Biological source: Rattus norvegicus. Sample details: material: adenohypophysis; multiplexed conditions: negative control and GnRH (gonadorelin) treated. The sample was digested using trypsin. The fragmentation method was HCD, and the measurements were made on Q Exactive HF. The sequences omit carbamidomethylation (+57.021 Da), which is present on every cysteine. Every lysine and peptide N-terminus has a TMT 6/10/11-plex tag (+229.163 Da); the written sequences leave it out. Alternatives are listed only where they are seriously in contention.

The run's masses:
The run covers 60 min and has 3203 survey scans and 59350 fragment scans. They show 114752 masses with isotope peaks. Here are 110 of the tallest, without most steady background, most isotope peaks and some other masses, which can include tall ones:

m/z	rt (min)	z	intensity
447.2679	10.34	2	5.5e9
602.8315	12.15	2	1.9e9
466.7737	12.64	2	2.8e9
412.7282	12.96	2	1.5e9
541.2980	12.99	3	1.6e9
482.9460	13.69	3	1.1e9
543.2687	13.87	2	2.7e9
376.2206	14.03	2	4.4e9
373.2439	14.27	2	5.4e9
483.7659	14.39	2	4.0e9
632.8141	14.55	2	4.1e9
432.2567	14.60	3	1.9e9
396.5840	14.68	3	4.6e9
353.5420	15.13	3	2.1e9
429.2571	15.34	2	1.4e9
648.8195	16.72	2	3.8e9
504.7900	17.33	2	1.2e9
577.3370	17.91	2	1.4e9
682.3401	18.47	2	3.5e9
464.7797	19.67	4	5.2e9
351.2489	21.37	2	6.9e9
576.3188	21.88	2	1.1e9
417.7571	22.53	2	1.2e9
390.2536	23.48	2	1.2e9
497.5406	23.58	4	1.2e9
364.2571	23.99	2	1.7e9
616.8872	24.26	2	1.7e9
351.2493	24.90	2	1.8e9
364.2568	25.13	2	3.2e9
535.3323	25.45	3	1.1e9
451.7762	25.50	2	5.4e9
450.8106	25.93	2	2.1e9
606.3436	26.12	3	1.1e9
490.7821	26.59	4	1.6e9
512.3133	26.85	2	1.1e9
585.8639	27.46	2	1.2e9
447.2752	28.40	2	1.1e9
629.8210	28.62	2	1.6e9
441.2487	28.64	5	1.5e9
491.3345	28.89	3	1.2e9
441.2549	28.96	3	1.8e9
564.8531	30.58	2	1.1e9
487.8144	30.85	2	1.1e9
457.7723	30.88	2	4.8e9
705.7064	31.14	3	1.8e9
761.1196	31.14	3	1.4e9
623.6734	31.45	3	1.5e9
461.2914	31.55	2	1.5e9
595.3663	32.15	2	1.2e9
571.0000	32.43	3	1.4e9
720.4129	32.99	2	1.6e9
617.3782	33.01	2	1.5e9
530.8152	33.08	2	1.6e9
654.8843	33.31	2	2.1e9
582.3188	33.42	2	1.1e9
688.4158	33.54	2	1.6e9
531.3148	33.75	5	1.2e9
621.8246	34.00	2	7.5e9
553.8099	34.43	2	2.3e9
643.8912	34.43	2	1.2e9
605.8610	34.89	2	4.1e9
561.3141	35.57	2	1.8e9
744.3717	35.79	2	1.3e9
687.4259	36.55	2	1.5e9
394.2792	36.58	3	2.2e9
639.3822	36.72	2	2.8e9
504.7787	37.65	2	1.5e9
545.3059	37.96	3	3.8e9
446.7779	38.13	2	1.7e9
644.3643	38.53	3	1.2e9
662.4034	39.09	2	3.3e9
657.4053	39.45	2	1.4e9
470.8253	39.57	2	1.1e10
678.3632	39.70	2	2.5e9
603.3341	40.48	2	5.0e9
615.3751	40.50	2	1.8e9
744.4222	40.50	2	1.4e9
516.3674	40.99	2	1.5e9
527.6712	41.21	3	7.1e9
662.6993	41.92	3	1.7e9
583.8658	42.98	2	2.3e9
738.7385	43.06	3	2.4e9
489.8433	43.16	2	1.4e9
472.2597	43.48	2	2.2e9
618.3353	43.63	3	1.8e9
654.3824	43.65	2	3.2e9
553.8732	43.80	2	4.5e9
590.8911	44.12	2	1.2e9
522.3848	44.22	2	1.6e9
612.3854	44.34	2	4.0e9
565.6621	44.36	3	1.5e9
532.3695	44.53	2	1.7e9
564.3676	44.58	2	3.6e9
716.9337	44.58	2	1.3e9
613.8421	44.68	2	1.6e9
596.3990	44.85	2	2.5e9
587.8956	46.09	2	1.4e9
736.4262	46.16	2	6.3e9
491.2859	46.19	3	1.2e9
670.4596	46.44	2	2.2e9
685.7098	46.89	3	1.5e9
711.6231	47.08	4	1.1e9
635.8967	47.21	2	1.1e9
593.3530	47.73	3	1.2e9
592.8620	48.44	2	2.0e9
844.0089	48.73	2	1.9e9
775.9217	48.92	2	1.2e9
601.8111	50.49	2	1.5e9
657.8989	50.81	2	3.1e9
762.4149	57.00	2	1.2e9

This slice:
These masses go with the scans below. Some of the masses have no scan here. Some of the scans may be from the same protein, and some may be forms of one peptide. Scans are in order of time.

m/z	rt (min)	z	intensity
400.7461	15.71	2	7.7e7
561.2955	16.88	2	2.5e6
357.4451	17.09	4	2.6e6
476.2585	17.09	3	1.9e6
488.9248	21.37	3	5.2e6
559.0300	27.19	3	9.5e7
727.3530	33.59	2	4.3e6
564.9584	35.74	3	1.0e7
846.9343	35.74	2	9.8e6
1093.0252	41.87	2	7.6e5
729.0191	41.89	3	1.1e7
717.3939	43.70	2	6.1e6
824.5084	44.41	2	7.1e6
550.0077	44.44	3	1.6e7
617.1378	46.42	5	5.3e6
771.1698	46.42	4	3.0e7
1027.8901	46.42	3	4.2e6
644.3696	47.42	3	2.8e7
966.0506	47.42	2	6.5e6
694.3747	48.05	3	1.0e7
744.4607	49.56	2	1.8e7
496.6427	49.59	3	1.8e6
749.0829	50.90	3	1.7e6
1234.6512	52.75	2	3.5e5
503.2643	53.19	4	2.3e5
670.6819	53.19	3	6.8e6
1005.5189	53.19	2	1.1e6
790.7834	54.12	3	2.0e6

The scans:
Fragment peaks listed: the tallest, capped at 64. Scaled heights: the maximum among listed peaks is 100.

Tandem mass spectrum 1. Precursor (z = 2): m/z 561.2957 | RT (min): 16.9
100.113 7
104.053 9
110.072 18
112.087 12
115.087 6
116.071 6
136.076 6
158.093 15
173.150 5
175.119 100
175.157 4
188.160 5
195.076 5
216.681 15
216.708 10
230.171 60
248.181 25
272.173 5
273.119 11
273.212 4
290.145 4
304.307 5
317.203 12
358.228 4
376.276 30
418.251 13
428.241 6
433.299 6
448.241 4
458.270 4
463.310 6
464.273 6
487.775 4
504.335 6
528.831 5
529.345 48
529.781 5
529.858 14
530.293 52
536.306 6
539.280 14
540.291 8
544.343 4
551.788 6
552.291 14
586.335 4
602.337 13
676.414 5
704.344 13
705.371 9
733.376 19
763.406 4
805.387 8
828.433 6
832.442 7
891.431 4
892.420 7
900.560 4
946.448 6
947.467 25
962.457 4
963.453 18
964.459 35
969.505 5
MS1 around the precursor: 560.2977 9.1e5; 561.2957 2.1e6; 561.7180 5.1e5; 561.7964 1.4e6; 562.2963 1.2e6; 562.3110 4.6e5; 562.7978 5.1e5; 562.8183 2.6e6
Putative peptide: STPSMVDR
Estimated confidence: 0.98
Source protein: Tetratricopeptide repeat protein 39C (Ttc39c, Q0VGK2)
Fragment matches: y1 = 175.119, tag ion = 230.171, b7 = 947.467, b5 = 733.376, y1-NH3 = 158.093, precursor-H2O^2 = 552.291, y6 = 704.344, b2 = 418.251, b4 = 602.337, imm(R-NH3) = 112.087, b1 = 317.203, y2-NH3 = 273.119, imm(M) = 104.053, y7 = 805.387, b6 = 832.442, y2 = 290.145

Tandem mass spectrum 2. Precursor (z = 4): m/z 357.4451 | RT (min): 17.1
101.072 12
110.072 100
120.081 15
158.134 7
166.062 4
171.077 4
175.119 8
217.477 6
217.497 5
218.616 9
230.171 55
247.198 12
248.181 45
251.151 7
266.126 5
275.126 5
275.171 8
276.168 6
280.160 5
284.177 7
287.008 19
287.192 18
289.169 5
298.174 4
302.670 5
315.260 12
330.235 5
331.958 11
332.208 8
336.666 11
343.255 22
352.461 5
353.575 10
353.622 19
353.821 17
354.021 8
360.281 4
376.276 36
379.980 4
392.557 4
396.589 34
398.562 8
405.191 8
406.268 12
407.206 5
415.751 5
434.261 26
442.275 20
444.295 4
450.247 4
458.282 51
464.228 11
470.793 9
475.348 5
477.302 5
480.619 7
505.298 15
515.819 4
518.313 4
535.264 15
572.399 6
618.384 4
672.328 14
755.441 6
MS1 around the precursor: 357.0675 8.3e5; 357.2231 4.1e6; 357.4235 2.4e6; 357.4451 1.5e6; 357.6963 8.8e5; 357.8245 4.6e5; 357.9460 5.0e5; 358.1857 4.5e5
Putative peptide: GFAIHHAGMTR
Estimated confidence: 0.99
Source protein: U5 small nuclear ribonucleoprotein 200 kDa helicase (Snrnp200, F1LNJ2)
Fragment matches: imm(H) = 110.072, tag ion = 230.171, b2 = 434.261, b1 = 287.192, b3 = 505.298, y5 = 535.264, imm(F) = 120.081, y6 = 672.328, a2 = 406.268, y6^2 = 336.666, y4 = 464.228, y7^2 = 405.191, y1 = 175.119, y2 = 276.168, b5 = 755.441, a3 = 477.302, y3 = 407.206, int(HAG) = 266.126, b4 = 618.384, b6^3 = 298.174

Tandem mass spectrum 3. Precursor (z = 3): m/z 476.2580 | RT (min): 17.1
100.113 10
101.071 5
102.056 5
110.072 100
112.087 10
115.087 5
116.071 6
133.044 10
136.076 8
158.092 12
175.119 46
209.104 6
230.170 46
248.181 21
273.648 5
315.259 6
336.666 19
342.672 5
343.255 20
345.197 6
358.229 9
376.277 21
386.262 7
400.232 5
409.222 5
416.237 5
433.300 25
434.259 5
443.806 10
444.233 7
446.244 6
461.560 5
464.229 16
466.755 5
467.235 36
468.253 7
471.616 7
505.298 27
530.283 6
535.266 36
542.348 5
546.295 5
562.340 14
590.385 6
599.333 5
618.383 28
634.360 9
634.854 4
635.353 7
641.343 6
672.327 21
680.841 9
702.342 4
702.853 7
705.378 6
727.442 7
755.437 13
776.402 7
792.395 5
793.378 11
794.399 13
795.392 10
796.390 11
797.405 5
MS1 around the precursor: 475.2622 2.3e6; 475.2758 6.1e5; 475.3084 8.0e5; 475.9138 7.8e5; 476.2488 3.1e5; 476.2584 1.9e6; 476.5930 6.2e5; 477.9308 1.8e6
Same neutral mass as scan 2, in a different charge state and at about the same time. Shared peaks include scan 2's b3, b4, b5, y1, y4, y5, y6 and y6^2.
Putative peptide: GFAIHHAGMTR
Estimated confidence: 0.99
Source protein: U5 small nuclear ribonucleoprotein 200 kDa helicase (Snrnp200, F1LNJ2)
Fragment matches: imm(H) = 110.072, tag ion = 230.170, y1 = 175.119, y5 = 535.266, b4 = 618.383, b3 = 505.298, y6 = 672.327, y6^2 = 336.666, y4 = 464.229, b5 = 755.437, y1-NH3 = 158.092, imm(R-NH3) = 112.087, a5 = 727.442, a4 = 590.385, b2 = 434.259

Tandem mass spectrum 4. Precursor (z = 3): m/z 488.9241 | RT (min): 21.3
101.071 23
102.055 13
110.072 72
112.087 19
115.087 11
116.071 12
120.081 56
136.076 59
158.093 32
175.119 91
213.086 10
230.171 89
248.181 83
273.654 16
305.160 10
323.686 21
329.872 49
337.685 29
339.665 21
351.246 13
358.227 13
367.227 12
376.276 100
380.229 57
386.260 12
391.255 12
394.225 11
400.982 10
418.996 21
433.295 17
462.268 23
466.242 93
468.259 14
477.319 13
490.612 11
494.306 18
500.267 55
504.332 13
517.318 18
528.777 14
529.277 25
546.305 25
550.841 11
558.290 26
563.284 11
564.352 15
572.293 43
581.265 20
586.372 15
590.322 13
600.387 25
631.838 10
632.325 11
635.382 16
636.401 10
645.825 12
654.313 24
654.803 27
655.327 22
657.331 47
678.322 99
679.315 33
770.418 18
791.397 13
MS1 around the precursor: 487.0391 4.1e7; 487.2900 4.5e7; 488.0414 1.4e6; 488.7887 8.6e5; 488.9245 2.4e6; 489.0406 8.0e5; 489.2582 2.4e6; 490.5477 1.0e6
Putative peptide: RCQLPDGSFR
Estimated confidence: 0.99
Source protein: U5 small nuclear ribonucleoprotein 200 kDa helicase (Snrnp200, F1LNJ2)
Fragment matches: y6 = 678.322, y4 = 466.242, y1 = 175.119, tag ion = 230.171, imm(F) = 120.081, b6^2 = 500.267, b3-NH3 = 657.331, b8^2 = 572.293, y1-NH3 = 158.093, b3^2 = 337.685, b2 = 546.305, b2-NH3 = 529.277, imm(Q) = 101.071, y6^2 = 339.665, y5 = 581.265, imm(R-NH3) = 112.087, b4-NH3 = 770.418, b2^2 = 273.654, b7^2 = 528.777, b9^2 = 645.825, b8-H2O^2 = 563.284, b4^2 = 394.225, y2-NH3 = 305.160, int(PD) = 213.086

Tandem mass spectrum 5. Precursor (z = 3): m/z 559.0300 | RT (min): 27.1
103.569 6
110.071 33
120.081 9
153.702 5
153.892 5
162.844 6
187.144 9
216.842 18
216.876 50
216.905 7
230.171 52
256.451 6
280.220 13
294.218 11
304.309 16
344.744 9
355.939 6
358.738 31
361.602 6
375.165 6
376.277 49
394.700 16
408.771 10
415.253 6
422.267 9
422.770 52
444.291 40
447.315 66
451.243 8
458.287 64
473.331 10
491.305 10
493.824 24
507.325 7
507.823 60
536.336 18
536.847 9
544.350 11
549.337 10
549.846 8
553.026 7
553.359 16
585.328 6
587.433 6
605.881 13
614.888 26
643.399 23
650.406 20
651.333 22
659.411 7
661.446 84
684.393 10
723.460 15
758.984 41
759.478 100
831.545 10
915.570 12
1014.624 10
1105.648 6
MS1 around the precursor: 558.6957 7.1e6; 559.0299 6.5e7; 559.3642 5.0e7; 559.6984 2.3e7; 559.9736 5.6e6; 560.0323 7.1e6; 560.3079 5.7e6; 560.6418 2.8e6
Putative peptide: KEQAVTLAK
Estimated confidence: 0.99
Source protein: Succinate--CoA ligase [ADP-forming] subunit beta, mitochondrial (Sucla2, A0A8I6A1U8)
Fragment matches: y4 = 661.446, y2 = 447.315, b4^2 = 458.287, b5^2 = 507.823, tag ion = 230.171, b3^2 = 422.770, y1 = 376.277, b2^2 = 358.738, b7^2 = 614.888, b8^2 = 650.406, precursor-NH3^3 = 553.359, b7-H2O^2 = 605.881, b4 = 915.570, b1^2 = 294.218, b5 = 1014.624, y6 = 831.545, b6-H2O^2 = 549.337, precursor-H2O^3 = 553.026, b1 = 587.433

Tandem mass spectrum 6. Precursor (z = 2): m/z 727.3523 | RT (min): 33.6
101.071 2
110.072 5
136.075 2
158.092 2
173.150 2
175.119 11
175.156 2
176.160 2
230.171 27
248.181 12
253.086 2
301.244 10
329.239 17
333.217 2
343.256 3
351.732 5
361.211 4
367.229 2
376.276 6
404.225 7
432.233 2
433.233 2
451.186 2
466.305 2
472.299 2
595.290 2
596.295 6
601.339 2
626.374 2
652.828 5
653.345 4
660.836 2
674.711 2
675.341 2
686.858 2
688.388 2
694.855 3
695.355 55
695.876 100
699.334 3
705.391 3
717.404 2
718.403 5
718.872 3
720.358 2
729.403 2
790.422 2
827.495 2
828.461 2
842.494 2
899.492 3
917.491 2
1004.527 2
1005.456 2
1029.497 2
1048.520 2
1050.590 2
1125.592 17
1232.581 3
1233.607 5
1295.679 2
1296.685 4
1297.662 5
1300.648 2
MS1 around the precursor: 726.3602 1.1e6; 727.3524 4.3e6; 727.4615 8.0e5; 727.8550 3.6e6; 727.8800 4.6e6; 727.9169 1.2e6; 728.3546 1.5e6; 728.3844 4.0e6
Putative peptide: MWQSM[Oxidation]CPLR
Estimated confidence: 0.90
Source protein: U5 small nuclear ribonucleoprotein 200 kDa helicase (Snrnp200, F1LNJ2)
Fragment matches: precursor-CH4SO^2 = 695.355, tag ion = 230.171, y1 = 175.119, b1 = 361.211, imm(Q) = 101.071, y8-CH4SO = 1029.497, b3 = 675.341, y1-NH3 = 158.092, a1 = 333.217

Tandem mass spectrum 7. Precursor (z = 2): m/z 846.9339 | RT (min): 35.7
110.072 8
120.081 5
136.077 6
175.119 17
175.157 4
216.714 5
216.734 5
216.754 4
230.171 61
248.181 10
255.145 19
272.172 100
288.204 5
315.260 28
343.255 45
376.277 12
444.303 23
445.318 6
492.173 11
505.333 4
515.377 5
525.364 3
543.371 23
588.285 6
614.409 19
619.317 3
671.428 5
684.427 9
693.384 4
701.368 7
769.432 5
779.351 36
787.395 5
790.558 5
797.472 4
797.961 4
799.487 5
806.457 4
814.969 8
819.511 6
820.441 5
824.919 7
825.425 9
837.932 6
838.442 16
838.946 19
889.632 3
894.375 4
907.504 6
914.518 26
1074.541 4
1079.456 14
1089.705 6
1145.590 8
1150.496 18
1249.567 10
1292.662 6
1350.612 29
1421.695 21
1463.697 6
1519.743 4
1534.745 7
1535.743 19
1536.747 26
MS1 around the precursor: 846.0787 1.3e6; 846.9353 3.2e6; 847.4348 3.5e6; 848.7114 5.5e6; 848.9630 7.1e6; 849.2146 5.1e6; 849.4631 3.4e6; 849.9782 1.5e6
Putative peptide: ITVAGQDCAFEPR
Estimated confidence: 0.99
Source protein: Plexin-B2 (Plxnb2, A6K7K6)
Fragment matches: y2 = 272.172, tag ion = 230.171, b1 = 343.255, y6 = 779.351, y12 = 1350.612, a1 = 315.260, b7 = 914.518, b3 = 543.371, b2 = 444.303, b11 = 1421.695, b4 = 614.409, y2-NH3 = 255.145, y10 = 1150.496, y1 = 175.119, y9 = 1079.456, y11 = 1249.567, b9 = 1145.590, b10 = 1292.662, precursor-H2O^2 = 837.932, b5 = 671.428, b6 = 799.487, imm(F) = 120.081, a3 = 515.377, b8 = 1074.541, y7 = 894.375, b3-H2O = 525.364, y5 = 619.317

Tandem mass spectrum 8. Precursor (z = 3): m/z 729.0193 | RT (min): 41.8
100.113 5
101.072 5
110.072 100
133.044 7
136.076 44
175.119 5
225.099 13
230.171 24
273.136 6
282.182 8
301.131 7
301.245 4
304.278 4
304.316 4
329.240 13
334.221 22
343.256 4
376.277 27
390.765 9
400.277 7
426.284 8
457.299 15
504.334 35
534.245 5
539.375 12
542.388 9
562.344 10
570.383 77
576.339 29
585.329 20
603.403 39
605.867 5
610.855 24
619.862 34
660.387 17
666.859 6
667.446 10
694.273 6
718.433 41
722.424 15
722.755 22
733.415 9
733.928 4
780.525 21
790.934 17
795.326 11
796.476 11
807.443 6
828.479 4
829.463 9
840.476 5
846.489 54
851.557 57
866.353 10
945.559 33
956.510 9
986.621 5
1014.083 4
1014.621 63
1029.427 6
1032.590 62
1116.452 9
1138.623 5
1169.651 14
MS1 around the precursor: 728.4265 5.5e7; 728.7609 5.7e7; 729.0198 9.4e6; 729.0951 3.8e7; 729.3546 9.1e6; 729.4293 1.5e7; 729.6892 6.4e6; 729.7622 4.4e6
Putative peptide: LPVQECLSYATCAQCR
Estimated confidence: 0.90
Source protein: Plexin-B2 (Plxnb2, A6K7K6)
Fragment matches: imm(Y) = 136.076, tag ion = 230.171, b3 = 539.375, y6 = 795.326, b5 = 796.476, y7 = 866.353, y9 = 1116.452, b6 = 956.510, imm(C(cam)) = 133.044, y5 = 694.273, y8 = 1029.427, y1 = 175.119, y4 = 534.245, imm(Q) = 101.072, b8-H2O = 1138.623, b1 = 343.256
Looks chimeric with: VAGIPLAYHSVQDVQK/3 at m/z 728.43, with y1 = 376.277, b2 = 400.277, b3 = 457.299, y2 = 504.334, b4 = 570.383, y3 = 603.403, y4 = 718.433, y5 = 846.489, b7 = 851.557, y6 = 945.559, b8 = 1014.621, y7 = 1032.590, y8 = 1169.651

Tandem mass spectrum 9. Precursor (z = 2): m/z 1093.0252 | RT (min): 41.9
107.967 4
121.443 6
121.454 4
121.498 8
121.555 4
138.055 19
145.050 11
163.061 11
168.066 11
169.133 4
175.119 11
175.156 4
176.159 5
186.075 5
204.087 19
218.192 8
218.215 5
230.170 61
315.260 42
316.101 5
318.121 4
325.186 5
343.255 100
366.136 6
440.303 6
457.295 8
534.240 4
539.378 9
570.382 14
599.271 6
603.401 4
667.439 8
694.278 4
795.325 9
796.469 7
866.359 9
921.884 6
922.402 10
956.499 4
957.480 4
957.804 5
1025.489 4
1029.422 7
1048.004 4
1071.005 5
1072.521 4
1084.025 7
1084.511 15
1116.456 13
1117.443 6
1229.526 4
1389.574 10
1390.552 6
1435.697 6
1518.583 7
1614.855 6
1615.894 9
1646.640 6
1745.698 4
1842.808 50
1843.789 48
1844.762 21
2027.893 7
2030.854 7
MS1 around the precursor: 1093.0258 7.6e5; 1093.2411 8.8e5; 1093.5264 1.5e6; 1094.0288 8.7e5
The same neutral mass as scan 8, at another charge and at about the same time. The peaks in common include scan 8's b6, y1, y4, y5, y6, y7, y8 and y9.
Putative peptide: LPVQECLSYATCAQCR
Estimated confidence: 0.99
Source protein: Plexin-B2 (Plxnb2, A6K7K6)
Fragment matches: b1 = 343.255, tag ion = 230.170, y15 = 1842.808, a1 = 315.260, precursor-NH3^2 = 1084.511, y9 = 1116.456, y1 = 175.119, y11 = 1389.574, b3 = 539.378, y7 = 866.359, y6 = 795.325, b4 = 667.439, y8 = 1029.422, y12 = 1518.583, b5 = 796.469, precursor-H2O^2 = 1084.025, y15^2 = 921.884, b2 = 440.303, y13 = 1646.640, int(PVQ) = 325.186, y4 = 534.240, b6 = 956.499, y2-NH3 = 318.121, y10 = 1229.526, y5 = 694.278

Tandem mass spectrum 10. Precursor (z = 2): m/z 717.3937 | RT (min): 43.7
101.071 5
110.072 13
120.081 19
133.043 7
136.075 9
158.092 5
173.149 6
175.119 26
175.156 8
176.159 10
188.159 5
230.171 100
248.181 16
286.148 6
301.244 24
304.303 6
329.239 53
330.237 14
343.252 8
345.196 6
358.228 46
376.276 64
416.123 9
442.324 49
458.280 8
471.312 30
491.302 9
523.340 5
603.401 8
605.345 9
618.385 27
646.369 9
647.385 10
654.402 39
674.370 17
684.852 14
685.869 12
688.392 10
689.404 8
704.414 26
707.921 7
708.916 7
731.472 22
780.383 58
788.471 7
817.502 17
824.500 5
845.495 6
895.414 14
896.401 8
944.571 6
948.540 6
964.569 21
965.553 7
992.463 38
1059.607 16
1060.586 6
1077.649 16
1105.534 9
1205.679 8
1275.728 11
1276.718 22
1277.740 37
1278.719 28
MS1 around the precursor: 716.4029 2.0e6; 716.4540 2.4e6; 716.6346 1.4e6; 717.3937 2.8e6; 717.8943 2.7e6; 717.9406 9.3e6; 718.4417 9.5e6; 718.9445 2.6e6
Putative peptide: VLPN[Deamidated]GLCFQR
Estimated confidence: 0.99
Source protein: SP100 nuclear antigen (Sp100, A0A8I6G5F7)
Fragment matches: tag ion = 230.171, y6 = 780.383, b1 = 329.239, b2 = 442.324, b4 = 654.402, y8 = 992.463, y1 = 175.119, a1 = 301.244, imm(F) = 120.081, y7 = 895.414, imm(C(cam)) = 133.043, y2-NH3 = 286.148, b6 = 824.500, y1-NH3 = 158.092, imm(Q) = 101.071

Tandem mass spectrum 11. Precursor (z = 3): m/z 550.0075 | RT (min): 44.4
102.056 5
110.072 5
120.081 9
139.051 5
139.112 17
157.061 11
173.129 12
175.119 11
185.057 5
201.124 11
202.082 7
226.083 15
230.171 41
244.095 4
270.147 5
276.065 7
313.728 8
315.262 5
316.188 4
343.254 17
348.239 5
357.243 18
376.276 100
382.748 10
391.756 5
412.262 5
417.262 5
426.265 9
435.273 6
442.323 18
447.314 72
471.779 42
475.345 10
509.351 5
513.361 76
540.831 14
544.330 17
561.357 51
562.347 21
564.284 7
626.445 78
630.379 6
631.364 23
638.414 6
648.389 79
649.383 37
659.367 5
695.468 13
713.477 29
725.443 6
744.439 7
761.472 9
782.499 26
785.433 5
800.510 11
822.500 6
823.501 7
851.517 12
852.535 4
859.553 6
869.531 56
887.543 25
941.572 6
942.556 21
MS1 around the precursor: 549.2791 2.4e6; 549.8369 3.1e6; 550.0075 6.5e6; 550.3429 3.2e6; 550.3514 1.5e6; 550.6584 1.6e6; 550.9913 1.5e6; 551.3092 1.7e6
Putative peptide: IVALSSSLSNAK
Estimated confidence: 0.99
Source protein: U5 small nuclear ribonucleoprotein 200 kDa helicase (Snrnp200, F1LNJ2)
Fragment matches: y1 = 376.276, y4 = 648.389, b4 = 626.445, b3 = 513.361, y2 = 447.314, b7-H2O = 869.531, y3 = 561.357, tag ion = 230.171, b5 = 713.477, b6-H2O = 782.499, b7 = 887.543, y4-NH3 = 631.364, b2 = 442.323, b1 = 343.254, precursor-NH3^3 = 544.330, b5-H2O = 695.468, int(LS-CO) = 173.129, int(LS) = 201.124, b6 = 800.510, y5 = 761.472, int(SN) = 202.082, y4-H2O = 630.379, a1 = 315.262, y4-NH3^2 = 316.188

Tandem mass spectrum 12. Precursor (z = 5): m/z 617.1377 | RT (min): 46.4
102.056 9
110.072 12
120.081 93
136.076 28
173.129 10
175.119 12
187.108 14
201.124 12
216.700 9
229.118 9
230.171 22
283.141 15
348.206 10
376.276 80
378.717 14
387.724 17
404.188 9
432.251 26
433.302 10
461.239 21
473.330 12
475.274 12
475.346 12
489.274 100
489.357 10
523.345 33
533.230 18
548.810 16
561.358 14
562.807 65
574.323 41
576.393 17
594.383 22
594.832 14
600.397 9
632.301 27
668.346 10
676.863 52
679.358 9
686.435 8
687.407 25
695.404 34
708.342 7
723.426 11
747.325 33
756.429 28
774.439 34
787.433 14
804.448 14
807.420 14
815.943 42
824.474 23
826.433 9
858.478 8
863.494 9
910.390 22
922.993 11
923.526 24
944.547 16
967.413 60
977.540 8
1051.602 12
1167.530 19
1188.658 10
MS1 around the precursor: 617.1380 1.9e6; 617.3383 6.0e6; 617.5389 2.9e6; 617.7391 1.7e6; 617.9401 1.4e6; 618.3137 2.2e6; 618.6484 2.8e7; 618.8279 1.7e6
Putative peptide: LHGGTPANFLDVGGGATVHQVTEAFK
Estimated confidence: 0.99
Source protein: Succinate--CoA ligase [ADP-forming] subunit beta, mitochondrial (Sucla2, A0A8I6A1U8)
Fragment matches: b8^2 = 489.274, imm(F) = 120.081, y1 = 376.276, b9^2 = 562.807, b11^2 = 676.863, y14^2 = 815.943, b5 = 695.404, y2 = 523.345, b7^2 = 432.251, y5 = 824.474, y3 = 594.383, tag ion = 230.171, b6-H2O^2 = 387.724, int(PAN) = 283.141, y13^2 = 787.433, y8^2 = 594.832, y7 = 1051.602, int(TV) = 201.124, imm(H) = 110.072, y16^2 = 922.993, y4 = 723.426, b11-NH3^2 = 668.346, y8 = 1188.658, int(TV-CO) = 173.129, b5^2 = 348.206, imm(E) = 102.056, b7 = 863.494, int(LD) = 229.118, b8 = 977.540

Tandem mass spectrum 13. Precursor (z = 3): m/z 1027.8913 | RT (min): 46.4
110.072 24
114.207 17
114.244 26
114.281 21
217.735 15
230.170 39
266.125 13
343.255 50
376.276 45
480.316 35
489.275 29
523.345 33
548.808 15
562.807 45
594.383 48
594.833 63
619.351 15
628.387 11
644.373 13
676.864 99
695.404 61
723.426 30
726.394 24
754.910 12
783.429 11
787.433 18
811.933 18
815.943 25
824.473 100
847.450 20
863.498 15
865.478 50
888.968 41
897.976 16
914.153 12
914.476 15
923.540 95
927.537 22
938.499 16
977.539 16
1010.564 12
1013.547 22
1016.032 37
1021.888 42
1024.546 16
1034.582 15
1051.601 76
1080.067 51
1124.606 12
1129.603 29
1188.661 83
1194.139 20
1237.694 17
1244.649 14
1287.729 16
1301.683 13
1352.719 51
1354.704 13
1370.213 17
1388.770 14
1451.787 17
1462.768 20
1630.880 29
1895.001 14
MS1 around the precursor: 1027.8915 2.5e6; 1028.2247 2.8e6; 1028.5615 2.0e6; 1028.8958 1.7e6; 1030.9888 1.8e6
Same neutral mass as scan 12, in a different charge state and at about the same time. Recurring here: that scan's y3, y4, y5, y7, y8, y8^2, y13^2 and y14^2.
Putative peptide: LHGGTPANFLDVGGGATVHQVTEAFK
Estimated confidence: 0.99
Source protein: Succinate--CoA ligase [ADP-forming] subunit beta, mitochondrial (Sucla2, A0A8I6A1U8)
Fragment matches: y5 = 824.473, b11^2 = 676.864, y6 = 923.540, y8 = 1188.661, y7 = 1051.601, y8^2 = 594.833, b5 = 695.404, b11 = 1352.719, b20^2 = 1080.067, b1 = 343.255, y15^2 = 865.478, y3 = 594.383, y1 = 376.276, b9^2 = 562.807, precursor-H2O^3 = 1021.888, b17-H2O^2 = 888.968, tag ion = 230.170, b19^2 = 1016.032, b2 = 480.316, y2 = 523.345, y4 = 723.426, b21^2 = 1129.603, b8^2 = 489.275, y14 = 1630.880, y14^2 = 815.943, imm(H) = 110.072, b12^2 = 726.394, b16^2 = 847.450, y21^2 = 1194.139, b15^2 = 811.933, y13^2 = 787.433, b10 = 1237.694, y25^2 = 1370.213, b12 = 1451.787, b8 = 977.539, b17^2 = 897.976, b18-H2O^2 = 938.499, y9 = 1287.729, y7-NH3 = 1034.582, b7 = 863.498, b10^2 = 619.351, y16-NH3^2 = 914.476, b23^2 = 1244.649, y10 = 1388.770, int(HQ) = 266.125, y24^2 = 1301.683, y9^2 = 644.373, b13^2 = 754.910, b9 = 1124.606

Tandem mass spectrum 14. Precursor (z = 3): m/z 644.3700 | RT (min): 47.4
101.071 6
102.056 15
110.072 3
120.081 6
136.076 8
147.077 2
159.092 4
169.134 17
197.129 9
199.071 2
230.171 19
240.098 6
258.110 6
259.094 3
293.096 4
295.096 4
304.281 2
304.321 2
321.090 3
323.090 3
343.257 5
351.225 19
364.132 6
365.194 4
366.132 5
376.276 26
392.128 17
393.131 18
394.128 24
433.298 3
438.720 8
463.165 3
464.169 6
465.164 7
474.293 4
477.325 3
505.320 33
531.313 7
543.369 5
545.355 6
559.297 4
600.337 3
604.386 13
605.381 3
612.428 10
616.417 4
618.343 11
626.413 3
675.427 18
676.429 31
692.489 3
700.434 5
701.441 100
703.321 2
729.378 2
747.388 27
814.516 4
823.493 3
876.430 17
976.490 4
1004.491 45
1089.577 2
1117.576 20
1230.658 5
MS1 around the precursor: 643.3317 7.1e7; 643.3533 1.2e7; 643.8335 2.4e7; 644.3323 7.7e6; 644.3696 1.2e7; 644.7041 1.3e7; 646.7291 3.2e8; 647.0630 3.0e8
Putative peptide: PFGSEEQLLPVEK
Estimated confidence: 0.99
Source protein: U5 small nuclear ribonucleoprotein 200 kDa helicase (Snrnp200, F1LNJ2)
Fragment matches: y4 = 701.441, b7 = 1004.491, y2 = 505.320, b5 = 747.388, y1 = 376.276, b8 = 1117.576, tag ion = 230.171, y4^2 = 351.225, int(PV-CO) = 169.134, b6 = 876.430, imm(E) = 102.056, y3 = 604.386, b4 = 618.343, int(PV) = 197.129, b3 = 531.313, imm(F) = 120.081, int(EQ-H2O) = 240.098, imm(Q) = 101.071, int(EQ) = 258.110, b9 = 1230.658, y5 = 814.516, b2 = 474.293, a7 = 976.490, int(EE) = 259.094, b4-H2O = 600.337, b5-H2O = 729.378, a8 = 1089.577

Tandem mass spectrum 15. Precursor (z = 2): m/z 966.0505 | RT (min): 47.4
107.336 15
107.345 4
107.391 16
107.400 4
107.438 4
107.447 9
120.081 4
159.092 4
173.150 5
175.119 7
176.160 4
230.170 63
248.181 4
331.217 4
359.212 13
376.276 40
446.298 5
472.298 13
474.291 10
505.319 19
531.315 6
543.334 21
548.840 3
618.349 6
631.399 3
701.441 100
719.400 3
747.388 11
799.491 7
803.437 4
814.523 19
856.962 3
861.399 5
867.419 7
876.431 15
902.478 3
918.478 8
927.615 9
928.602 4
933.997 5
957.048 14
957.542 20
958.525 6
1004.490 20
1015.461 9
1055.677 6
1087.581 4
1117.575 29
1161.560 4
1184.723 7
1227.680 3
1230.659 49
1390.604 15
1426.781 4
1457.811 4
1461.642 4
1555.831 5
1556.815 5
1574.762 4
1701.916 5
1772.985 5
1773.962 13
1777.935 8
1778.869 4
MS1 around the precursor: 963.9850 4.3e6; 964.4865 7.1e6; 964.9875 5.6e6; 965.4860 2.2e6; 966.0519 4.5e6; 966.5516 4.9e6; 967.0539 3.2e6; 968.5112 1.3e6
The same neutral mass as scan 14, at another charge and at about the same time. The peaks in common include scan 14's b6, b7, b8, b9, y1, y2, y4 and y5.
Putative peptide: PFGSEEQLLPVEK
Estimated confidence: 0.99
Source protein: U5 small nuclear ribonucleoprotein 200 kDa helicase (Snrnp200, F1LNJ2)
Fragment matches: y4 = 701.441, tag ion = 230.170, b9 = 1230.659, y1 = 376.276, b8 = 1117.575, b7 = 1004.490, precursor-NH3^2 = 957.542, y2 = 505.319, y5 = 814.523, b6 = 876.431, precursor-H2O^2 = 957.048, b5 = 747.388, b2 = 474.291, y6 = 927.615, y8 = 1184.723, y7 = 1055.677, b3 = 531.315, b4 = 618.349, b12 = 1555.831, a2 = 446.298, b11 = 1426.781, imm(F) = 120.081, y11 = 1457.811

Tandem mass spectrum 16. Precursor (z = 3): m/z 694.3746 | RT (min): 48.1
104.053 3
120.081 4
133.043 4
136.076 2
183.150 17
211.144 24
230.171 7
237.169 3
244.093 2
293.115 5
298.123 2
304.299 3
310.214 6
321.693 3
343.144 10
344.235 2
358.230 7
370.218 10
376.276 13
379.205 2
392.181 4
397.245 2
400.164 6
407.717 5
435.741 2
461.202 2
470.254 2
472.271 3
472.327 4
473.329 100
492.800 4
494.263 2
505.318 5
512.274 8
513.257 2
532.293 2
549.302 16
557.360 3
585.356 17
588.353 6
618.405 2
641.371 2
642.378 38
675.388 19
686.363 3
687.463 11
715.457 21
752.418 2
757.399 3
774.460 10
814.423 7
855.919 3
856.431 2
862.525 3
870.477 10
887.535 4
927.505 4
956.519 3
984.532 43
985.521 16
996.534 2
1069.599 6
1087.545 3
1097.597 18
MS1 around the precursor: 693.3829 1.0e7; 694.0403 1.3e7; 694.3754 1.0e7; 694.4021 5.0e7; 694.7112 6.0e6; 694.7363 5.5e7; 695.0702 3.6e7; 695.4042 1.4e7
Putative peptide: STGGPGAGLCMFPLEK via the M+1 peak
Estimated confidence: 0.90
Source protein: Plexin-B2 (Plxnb2, A6K7K6)
Fragment matches: y4 = 715.457, y1 = 376.276, b8 = 814.423, tag ion = 230.171, y4^2 = 358.230, y2 = 505.318, b9 = 927.505, imm(F) = 120.081, imm(C(cam)) = 133.043, b6 = 686.363, b7 = 757.399, b10 = 1087.545, y5 = 862.525, imm(M) = 104.053, y3 = 618.405, b4 = 532.293

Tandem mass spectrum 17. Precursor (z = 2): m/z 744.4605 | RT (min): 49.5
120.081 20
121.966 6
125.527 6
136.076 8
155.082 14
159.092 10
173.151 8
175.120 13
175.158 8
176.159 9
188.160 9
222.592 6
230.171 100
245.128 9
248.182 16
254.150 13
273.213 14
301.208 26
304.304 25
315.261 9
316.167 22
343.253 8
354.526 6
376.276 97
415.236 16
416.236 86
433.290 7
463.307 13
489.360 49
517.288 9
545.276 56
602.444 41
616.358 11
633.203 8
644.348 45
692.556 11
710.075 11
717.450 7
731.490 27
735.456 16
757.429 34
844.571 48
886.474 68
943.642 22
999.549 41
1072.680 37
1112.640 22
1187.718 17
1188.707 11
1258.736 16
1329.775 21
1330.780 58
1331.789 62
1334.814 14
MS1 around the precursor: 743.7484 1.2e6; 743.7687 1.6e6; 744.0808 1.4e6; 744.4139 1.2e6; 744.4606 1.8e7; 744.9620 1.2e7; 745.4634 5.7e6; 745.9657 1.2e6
Putative peptide: ADEVLEILK
Estimated confidence: 0.99
Source protein: U5 small nuclear ribonucleoprotein 200 kDa helicase (Snrnp200, F1LNJ2)
Fragment matches: tag ion = 230.171, y1 = 376.276, b2 = 416.236, b6 = 886.474, b3 = 545.276, y2 = 489.360, y5 = 844.571, b4 = 644.348, b7 = 999.549, y3 = 602.444, y7 = 1072.680, b5 = 757.429, y4 = 731.490, b1 = 301.208, b8 = 1112.640, y6 = 943.642, y8 = 1187.718, precursor-H2O^2 = 735.456, a1 = 273.213, a3 = 517.288

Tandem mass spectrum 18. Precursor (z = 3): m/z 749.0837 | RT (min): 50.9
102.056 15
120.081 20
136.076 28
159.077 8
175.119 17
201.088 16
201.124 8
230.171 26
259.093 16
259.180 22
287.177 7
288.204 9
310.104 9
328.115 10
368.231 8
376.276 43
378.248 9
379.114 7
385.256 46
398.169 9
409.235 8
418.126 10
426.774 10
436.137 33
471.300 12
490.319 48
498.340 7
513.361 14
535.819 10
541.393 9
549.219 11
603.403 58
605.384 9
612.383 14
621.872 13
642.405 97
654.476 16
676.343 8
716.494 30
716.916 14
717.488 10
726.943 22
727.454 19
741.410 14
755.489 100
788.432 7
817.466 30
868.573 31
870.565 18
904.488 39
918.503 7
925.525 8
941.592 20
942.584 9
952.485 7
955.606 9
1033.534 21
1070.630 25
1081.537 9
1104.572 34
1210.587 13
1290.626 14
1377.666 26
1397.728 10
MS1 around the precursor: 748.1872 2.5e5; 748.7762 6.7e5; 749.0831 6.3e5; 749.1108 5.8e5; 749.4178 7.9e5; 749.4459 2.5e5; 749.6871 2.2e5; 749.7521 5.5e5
Putative peptide: GLIEIISN[Deamidated]AAEYENIPIR
Estimated confidence: 0.99
Source protein: U5 small nuclear ribonucleoprotein 200 kDa helicase (Snrnp200, F1LNJ2)
Fragment matches: b5 = 755.489, b4 = 642.405, y3 = 385.256, y7 = 904.488, y9 = 1104.572, b6 = 868.573, imm(Y) = 136.076, tag ion = 230.171, y12 = 1377.666, b8 = 1070.630, y8 = 1033.534, y1 = 175.119, int(AE) = 201.088, imm(E) = 102.056, b3 = 513.361, y11 = 1290.626, y5 = 612.383, b7 = 955.606, y2 = 288.204, int(IS) = 201.124, y3-NH3 = 368.231, y4 = 498.340

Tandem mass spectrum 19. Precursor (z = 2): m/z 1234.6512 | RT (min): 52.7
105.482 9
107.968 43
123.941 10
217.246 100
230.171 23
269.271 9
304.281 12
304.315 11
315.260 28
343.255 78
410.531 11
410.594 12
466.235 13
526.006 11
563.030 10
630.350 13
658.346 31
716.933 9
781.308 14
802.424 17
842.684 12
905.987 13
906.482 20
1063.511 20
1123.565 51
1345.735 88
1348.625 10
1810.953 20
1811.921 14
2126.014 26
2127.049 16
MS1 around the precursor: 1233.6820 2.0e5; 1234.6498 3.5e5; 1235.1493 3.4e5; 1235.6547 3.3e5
Putative peptide: unknown

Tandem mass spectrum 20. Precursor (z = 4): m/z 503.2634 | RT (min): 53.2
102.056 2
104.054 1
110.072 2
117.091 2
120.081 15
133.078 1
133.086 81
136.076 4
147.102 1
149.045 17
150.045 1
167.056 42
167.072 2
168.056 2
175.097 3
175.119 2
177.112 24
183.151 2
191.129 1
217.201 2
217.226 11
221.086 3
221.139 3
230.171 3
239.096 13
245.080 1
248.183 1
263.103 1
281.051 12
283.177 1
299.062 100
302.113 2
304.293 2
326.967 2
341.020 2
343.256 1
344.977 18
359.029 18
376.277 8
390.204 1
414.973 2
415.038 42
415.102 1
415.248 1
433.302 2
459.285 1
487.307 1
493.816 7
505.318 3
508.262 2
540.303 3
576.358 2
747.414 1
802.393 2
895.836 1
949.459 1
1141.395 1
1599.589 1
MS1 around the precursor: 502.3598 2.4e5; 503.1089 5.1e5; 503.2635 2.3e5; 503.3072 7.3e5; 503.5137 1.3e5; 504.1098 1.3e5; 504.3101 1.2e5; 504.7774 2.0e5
Putative peptide: YFFDFLDEQAEK
Estimated confidence: 0.90
Source protein: Plexin-B2 (Plxnb2, A6K7K6)
Fragment matches: imm(F) = 120.081, y1 = 376.277, imm(Y) = 136.076, y2 = 505.318, b2 = 540.303, tag ion = 230.171, b4 = 802.393, imm(E) = 102.056, y3 = 576.358, y2-H2O = 487.307, b5 = 949.459

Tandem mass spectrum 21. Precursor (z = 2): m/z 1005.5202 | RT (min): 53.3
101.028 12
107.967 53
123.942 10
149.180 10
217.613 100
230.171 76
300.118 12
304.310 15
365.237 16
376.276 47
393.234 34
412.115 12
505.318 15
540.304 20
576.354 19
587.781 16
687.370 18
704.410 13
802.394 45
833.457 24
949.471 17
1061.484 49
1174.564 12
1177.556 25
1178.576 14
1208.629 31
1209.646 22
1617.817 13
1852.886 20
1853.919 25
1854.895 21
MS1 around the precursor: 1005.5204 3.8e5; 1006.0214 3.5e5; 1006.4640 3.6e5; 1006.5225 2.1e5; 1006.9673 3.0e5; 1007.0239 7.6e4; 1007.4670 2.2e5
The same neutral mass as scan 20, at another charge and at about the same time. The peaks in common include scan 20's b2, b4, b5, y1, y2 and y3.
Putative peptide: YFFDFLDEQAEK
Estimated confidence: 0.99
Source protein: Plexin-B2 (Plxnb2, A6K7K6)
Fragment matches: tag ion = 230.171, y1 = 376.276, b4 = 802.394, b1 = 393.234, y8 = 1208.629, b7 = 1177.556, y5 = 833.457, b2 = 540.304, y3 = 576.354, b3 = 687.370, b5 = 949.471, a1 = 365.237, y2 = 505.318, y4 = 704.410, y11 = 1617.817

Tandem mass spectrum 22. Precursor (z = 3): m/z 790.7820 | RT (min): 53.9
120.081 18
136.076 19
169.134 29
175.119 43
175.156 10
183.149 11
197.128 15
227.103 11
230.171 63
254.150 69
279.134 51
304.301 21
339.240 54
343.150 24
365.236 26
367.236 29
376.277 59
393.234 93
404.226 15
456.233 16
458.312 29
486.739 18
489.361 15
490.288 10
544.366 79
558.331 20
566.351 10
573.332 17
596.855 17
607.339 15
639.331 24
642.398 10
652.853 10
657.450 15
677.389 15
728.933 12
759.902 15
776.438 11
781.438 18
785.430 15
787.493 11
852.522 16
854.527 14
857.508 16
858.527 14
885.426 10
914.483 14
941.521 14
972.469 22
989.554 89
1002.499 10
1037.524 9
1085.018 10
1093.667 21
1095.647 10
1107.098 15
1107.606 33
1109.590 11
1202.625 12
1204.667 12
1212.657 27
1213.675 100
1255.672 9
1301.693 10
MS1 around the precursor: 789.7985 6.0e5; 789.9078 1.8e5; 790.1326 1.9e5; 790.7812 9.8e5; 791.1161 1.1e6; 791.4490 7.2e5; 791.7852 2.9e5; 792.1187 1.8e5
Putative peptide: YPPPTELLDLQPLPVSALR with a sodium ion in place of a proton (+21.982 Da) (unlocalised)
Estimated confidence: 0.40
Source protein: U5 small nuclear ribonucleoprotein 200 kDa helicase (Snrnp200, F1LNJ2), if the peptide is right
Fragment matches: y11-NH3 = 1213.675, b1 = 393.234, y18^2 = 989.554, tag ion = 230.171, y1 = 175.119, y11-H2O = 1212.657, a1 = 365.236, y10 = 1093.667, imm(Y) = 136.076, y8 = 852.522, y11-NH3^2 = 607.339, b5 = 785.430, b6 = 914.483, y13^2 = 728.933, b2 = 490.288, y6 = 642.398

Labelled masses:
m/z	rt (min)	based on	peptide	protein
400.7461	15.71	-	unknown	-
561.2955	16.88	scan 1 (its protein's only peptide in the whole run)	STPSMVDR	Ttc39c (rests on one peptide)
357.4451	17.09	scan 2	GFAIHHAGMTR	Snrnp200
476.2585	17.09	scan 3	GFAIHHAGMTR	Snrnp200
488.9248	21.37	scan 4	RCQLPDGSFR	Snrnp200
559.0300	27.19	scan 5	KEQAVTLAK	Sucla2
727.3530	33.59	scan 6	MWQSM[Oxidation]CPLR	Snrnp200
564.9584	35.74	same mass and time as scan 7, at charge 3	ITVAGQDCAFEPR	Plxnb2
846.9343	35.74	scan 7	ITVAGQDCAFEPR	Plxnb2
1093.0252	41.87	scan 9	LPVQECLSYATCAQCR	Plxnb2
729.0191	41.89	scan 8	LPVQECLSYATCAQCR	Plxnb2
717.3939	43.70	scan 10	VLPN[Deamidated]GLCFQR	Sp100
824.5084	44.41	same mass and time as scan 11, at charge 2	IVALSSSLSNAK	Snrnp200
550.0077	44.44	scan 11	IVALSSSLSNAK	Snrnp200
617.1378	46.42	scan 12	LHGGTPANFLDVGGGATVHQVTEAFK	Sucla2
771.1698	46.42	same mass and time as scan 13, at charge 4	LHGGTPANFLDVGGGATVHQVTEAFK	Sucla2
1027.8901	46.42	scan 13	LHGGTPANFLDVGGGATVHQVTEAFK	Sucla2
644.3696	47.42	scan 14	PFGSEEQLLPVEK	Snrnp200
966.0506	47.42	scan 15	PFGSEEQLLPVEK	Snrnp200
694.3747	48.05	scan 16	STGGPGAGLCMFPLEK via the M+1 peak	Plxnb2
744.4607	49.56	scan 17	ADEVLEILK	Snrnp200
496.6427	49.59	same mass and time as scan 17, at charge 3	ADEVLEILK	Snrnp200
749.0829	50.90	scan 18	GLIEIISN[Deamidated]AAEYENIPIR	Snrnp200
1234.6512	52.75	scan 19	unknown	-
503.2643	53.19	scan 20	YFFDFLDEQAEK	Plxnb2
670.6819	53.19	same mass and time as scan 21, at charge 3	YFFDFLDEQAEK	Plxnb2
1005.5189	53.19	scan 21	YFFDFLDEQAEK	Plxnb2
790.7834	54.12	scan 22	YPPPTELLDLQPLPVSALR plus a sodium ion in place of a proton (+21.982 Da), site not determined (only a guess)	Snrnp200, if the peptide is right

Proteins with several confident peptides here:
- Scans 2, 3, 4, 6, 11, 14, 15, 17 and 18: 7 peptides of U5 small nuclear ribonucleoprotein 200 kDa helicase (Snrnp200, F1LNJ2). These scans cover residues 286-294, 427-436, 454-466, 781-791, 1122-1130, 1490-1501 and 1847-1864 of its 2139 residues. Scan 22 may belong here too.
- Scans 5, 12 and 13: 2 peptides of Succinate--CoA ligase [ADP-forming] subunit beta, mitochondrial (Sucla2, A0A8I6A1U8). These scans cover residues 218-226 and 325-350 of its 451 residues.
- Scans 7, 8, 9, 16, 20 and 21: 4 peptides of Plexin-B2 (Plxnb2, A6K7K6). These scans cover residues 304-319, 466-481, 841-853 and 1659-1670 of its 1841 residues.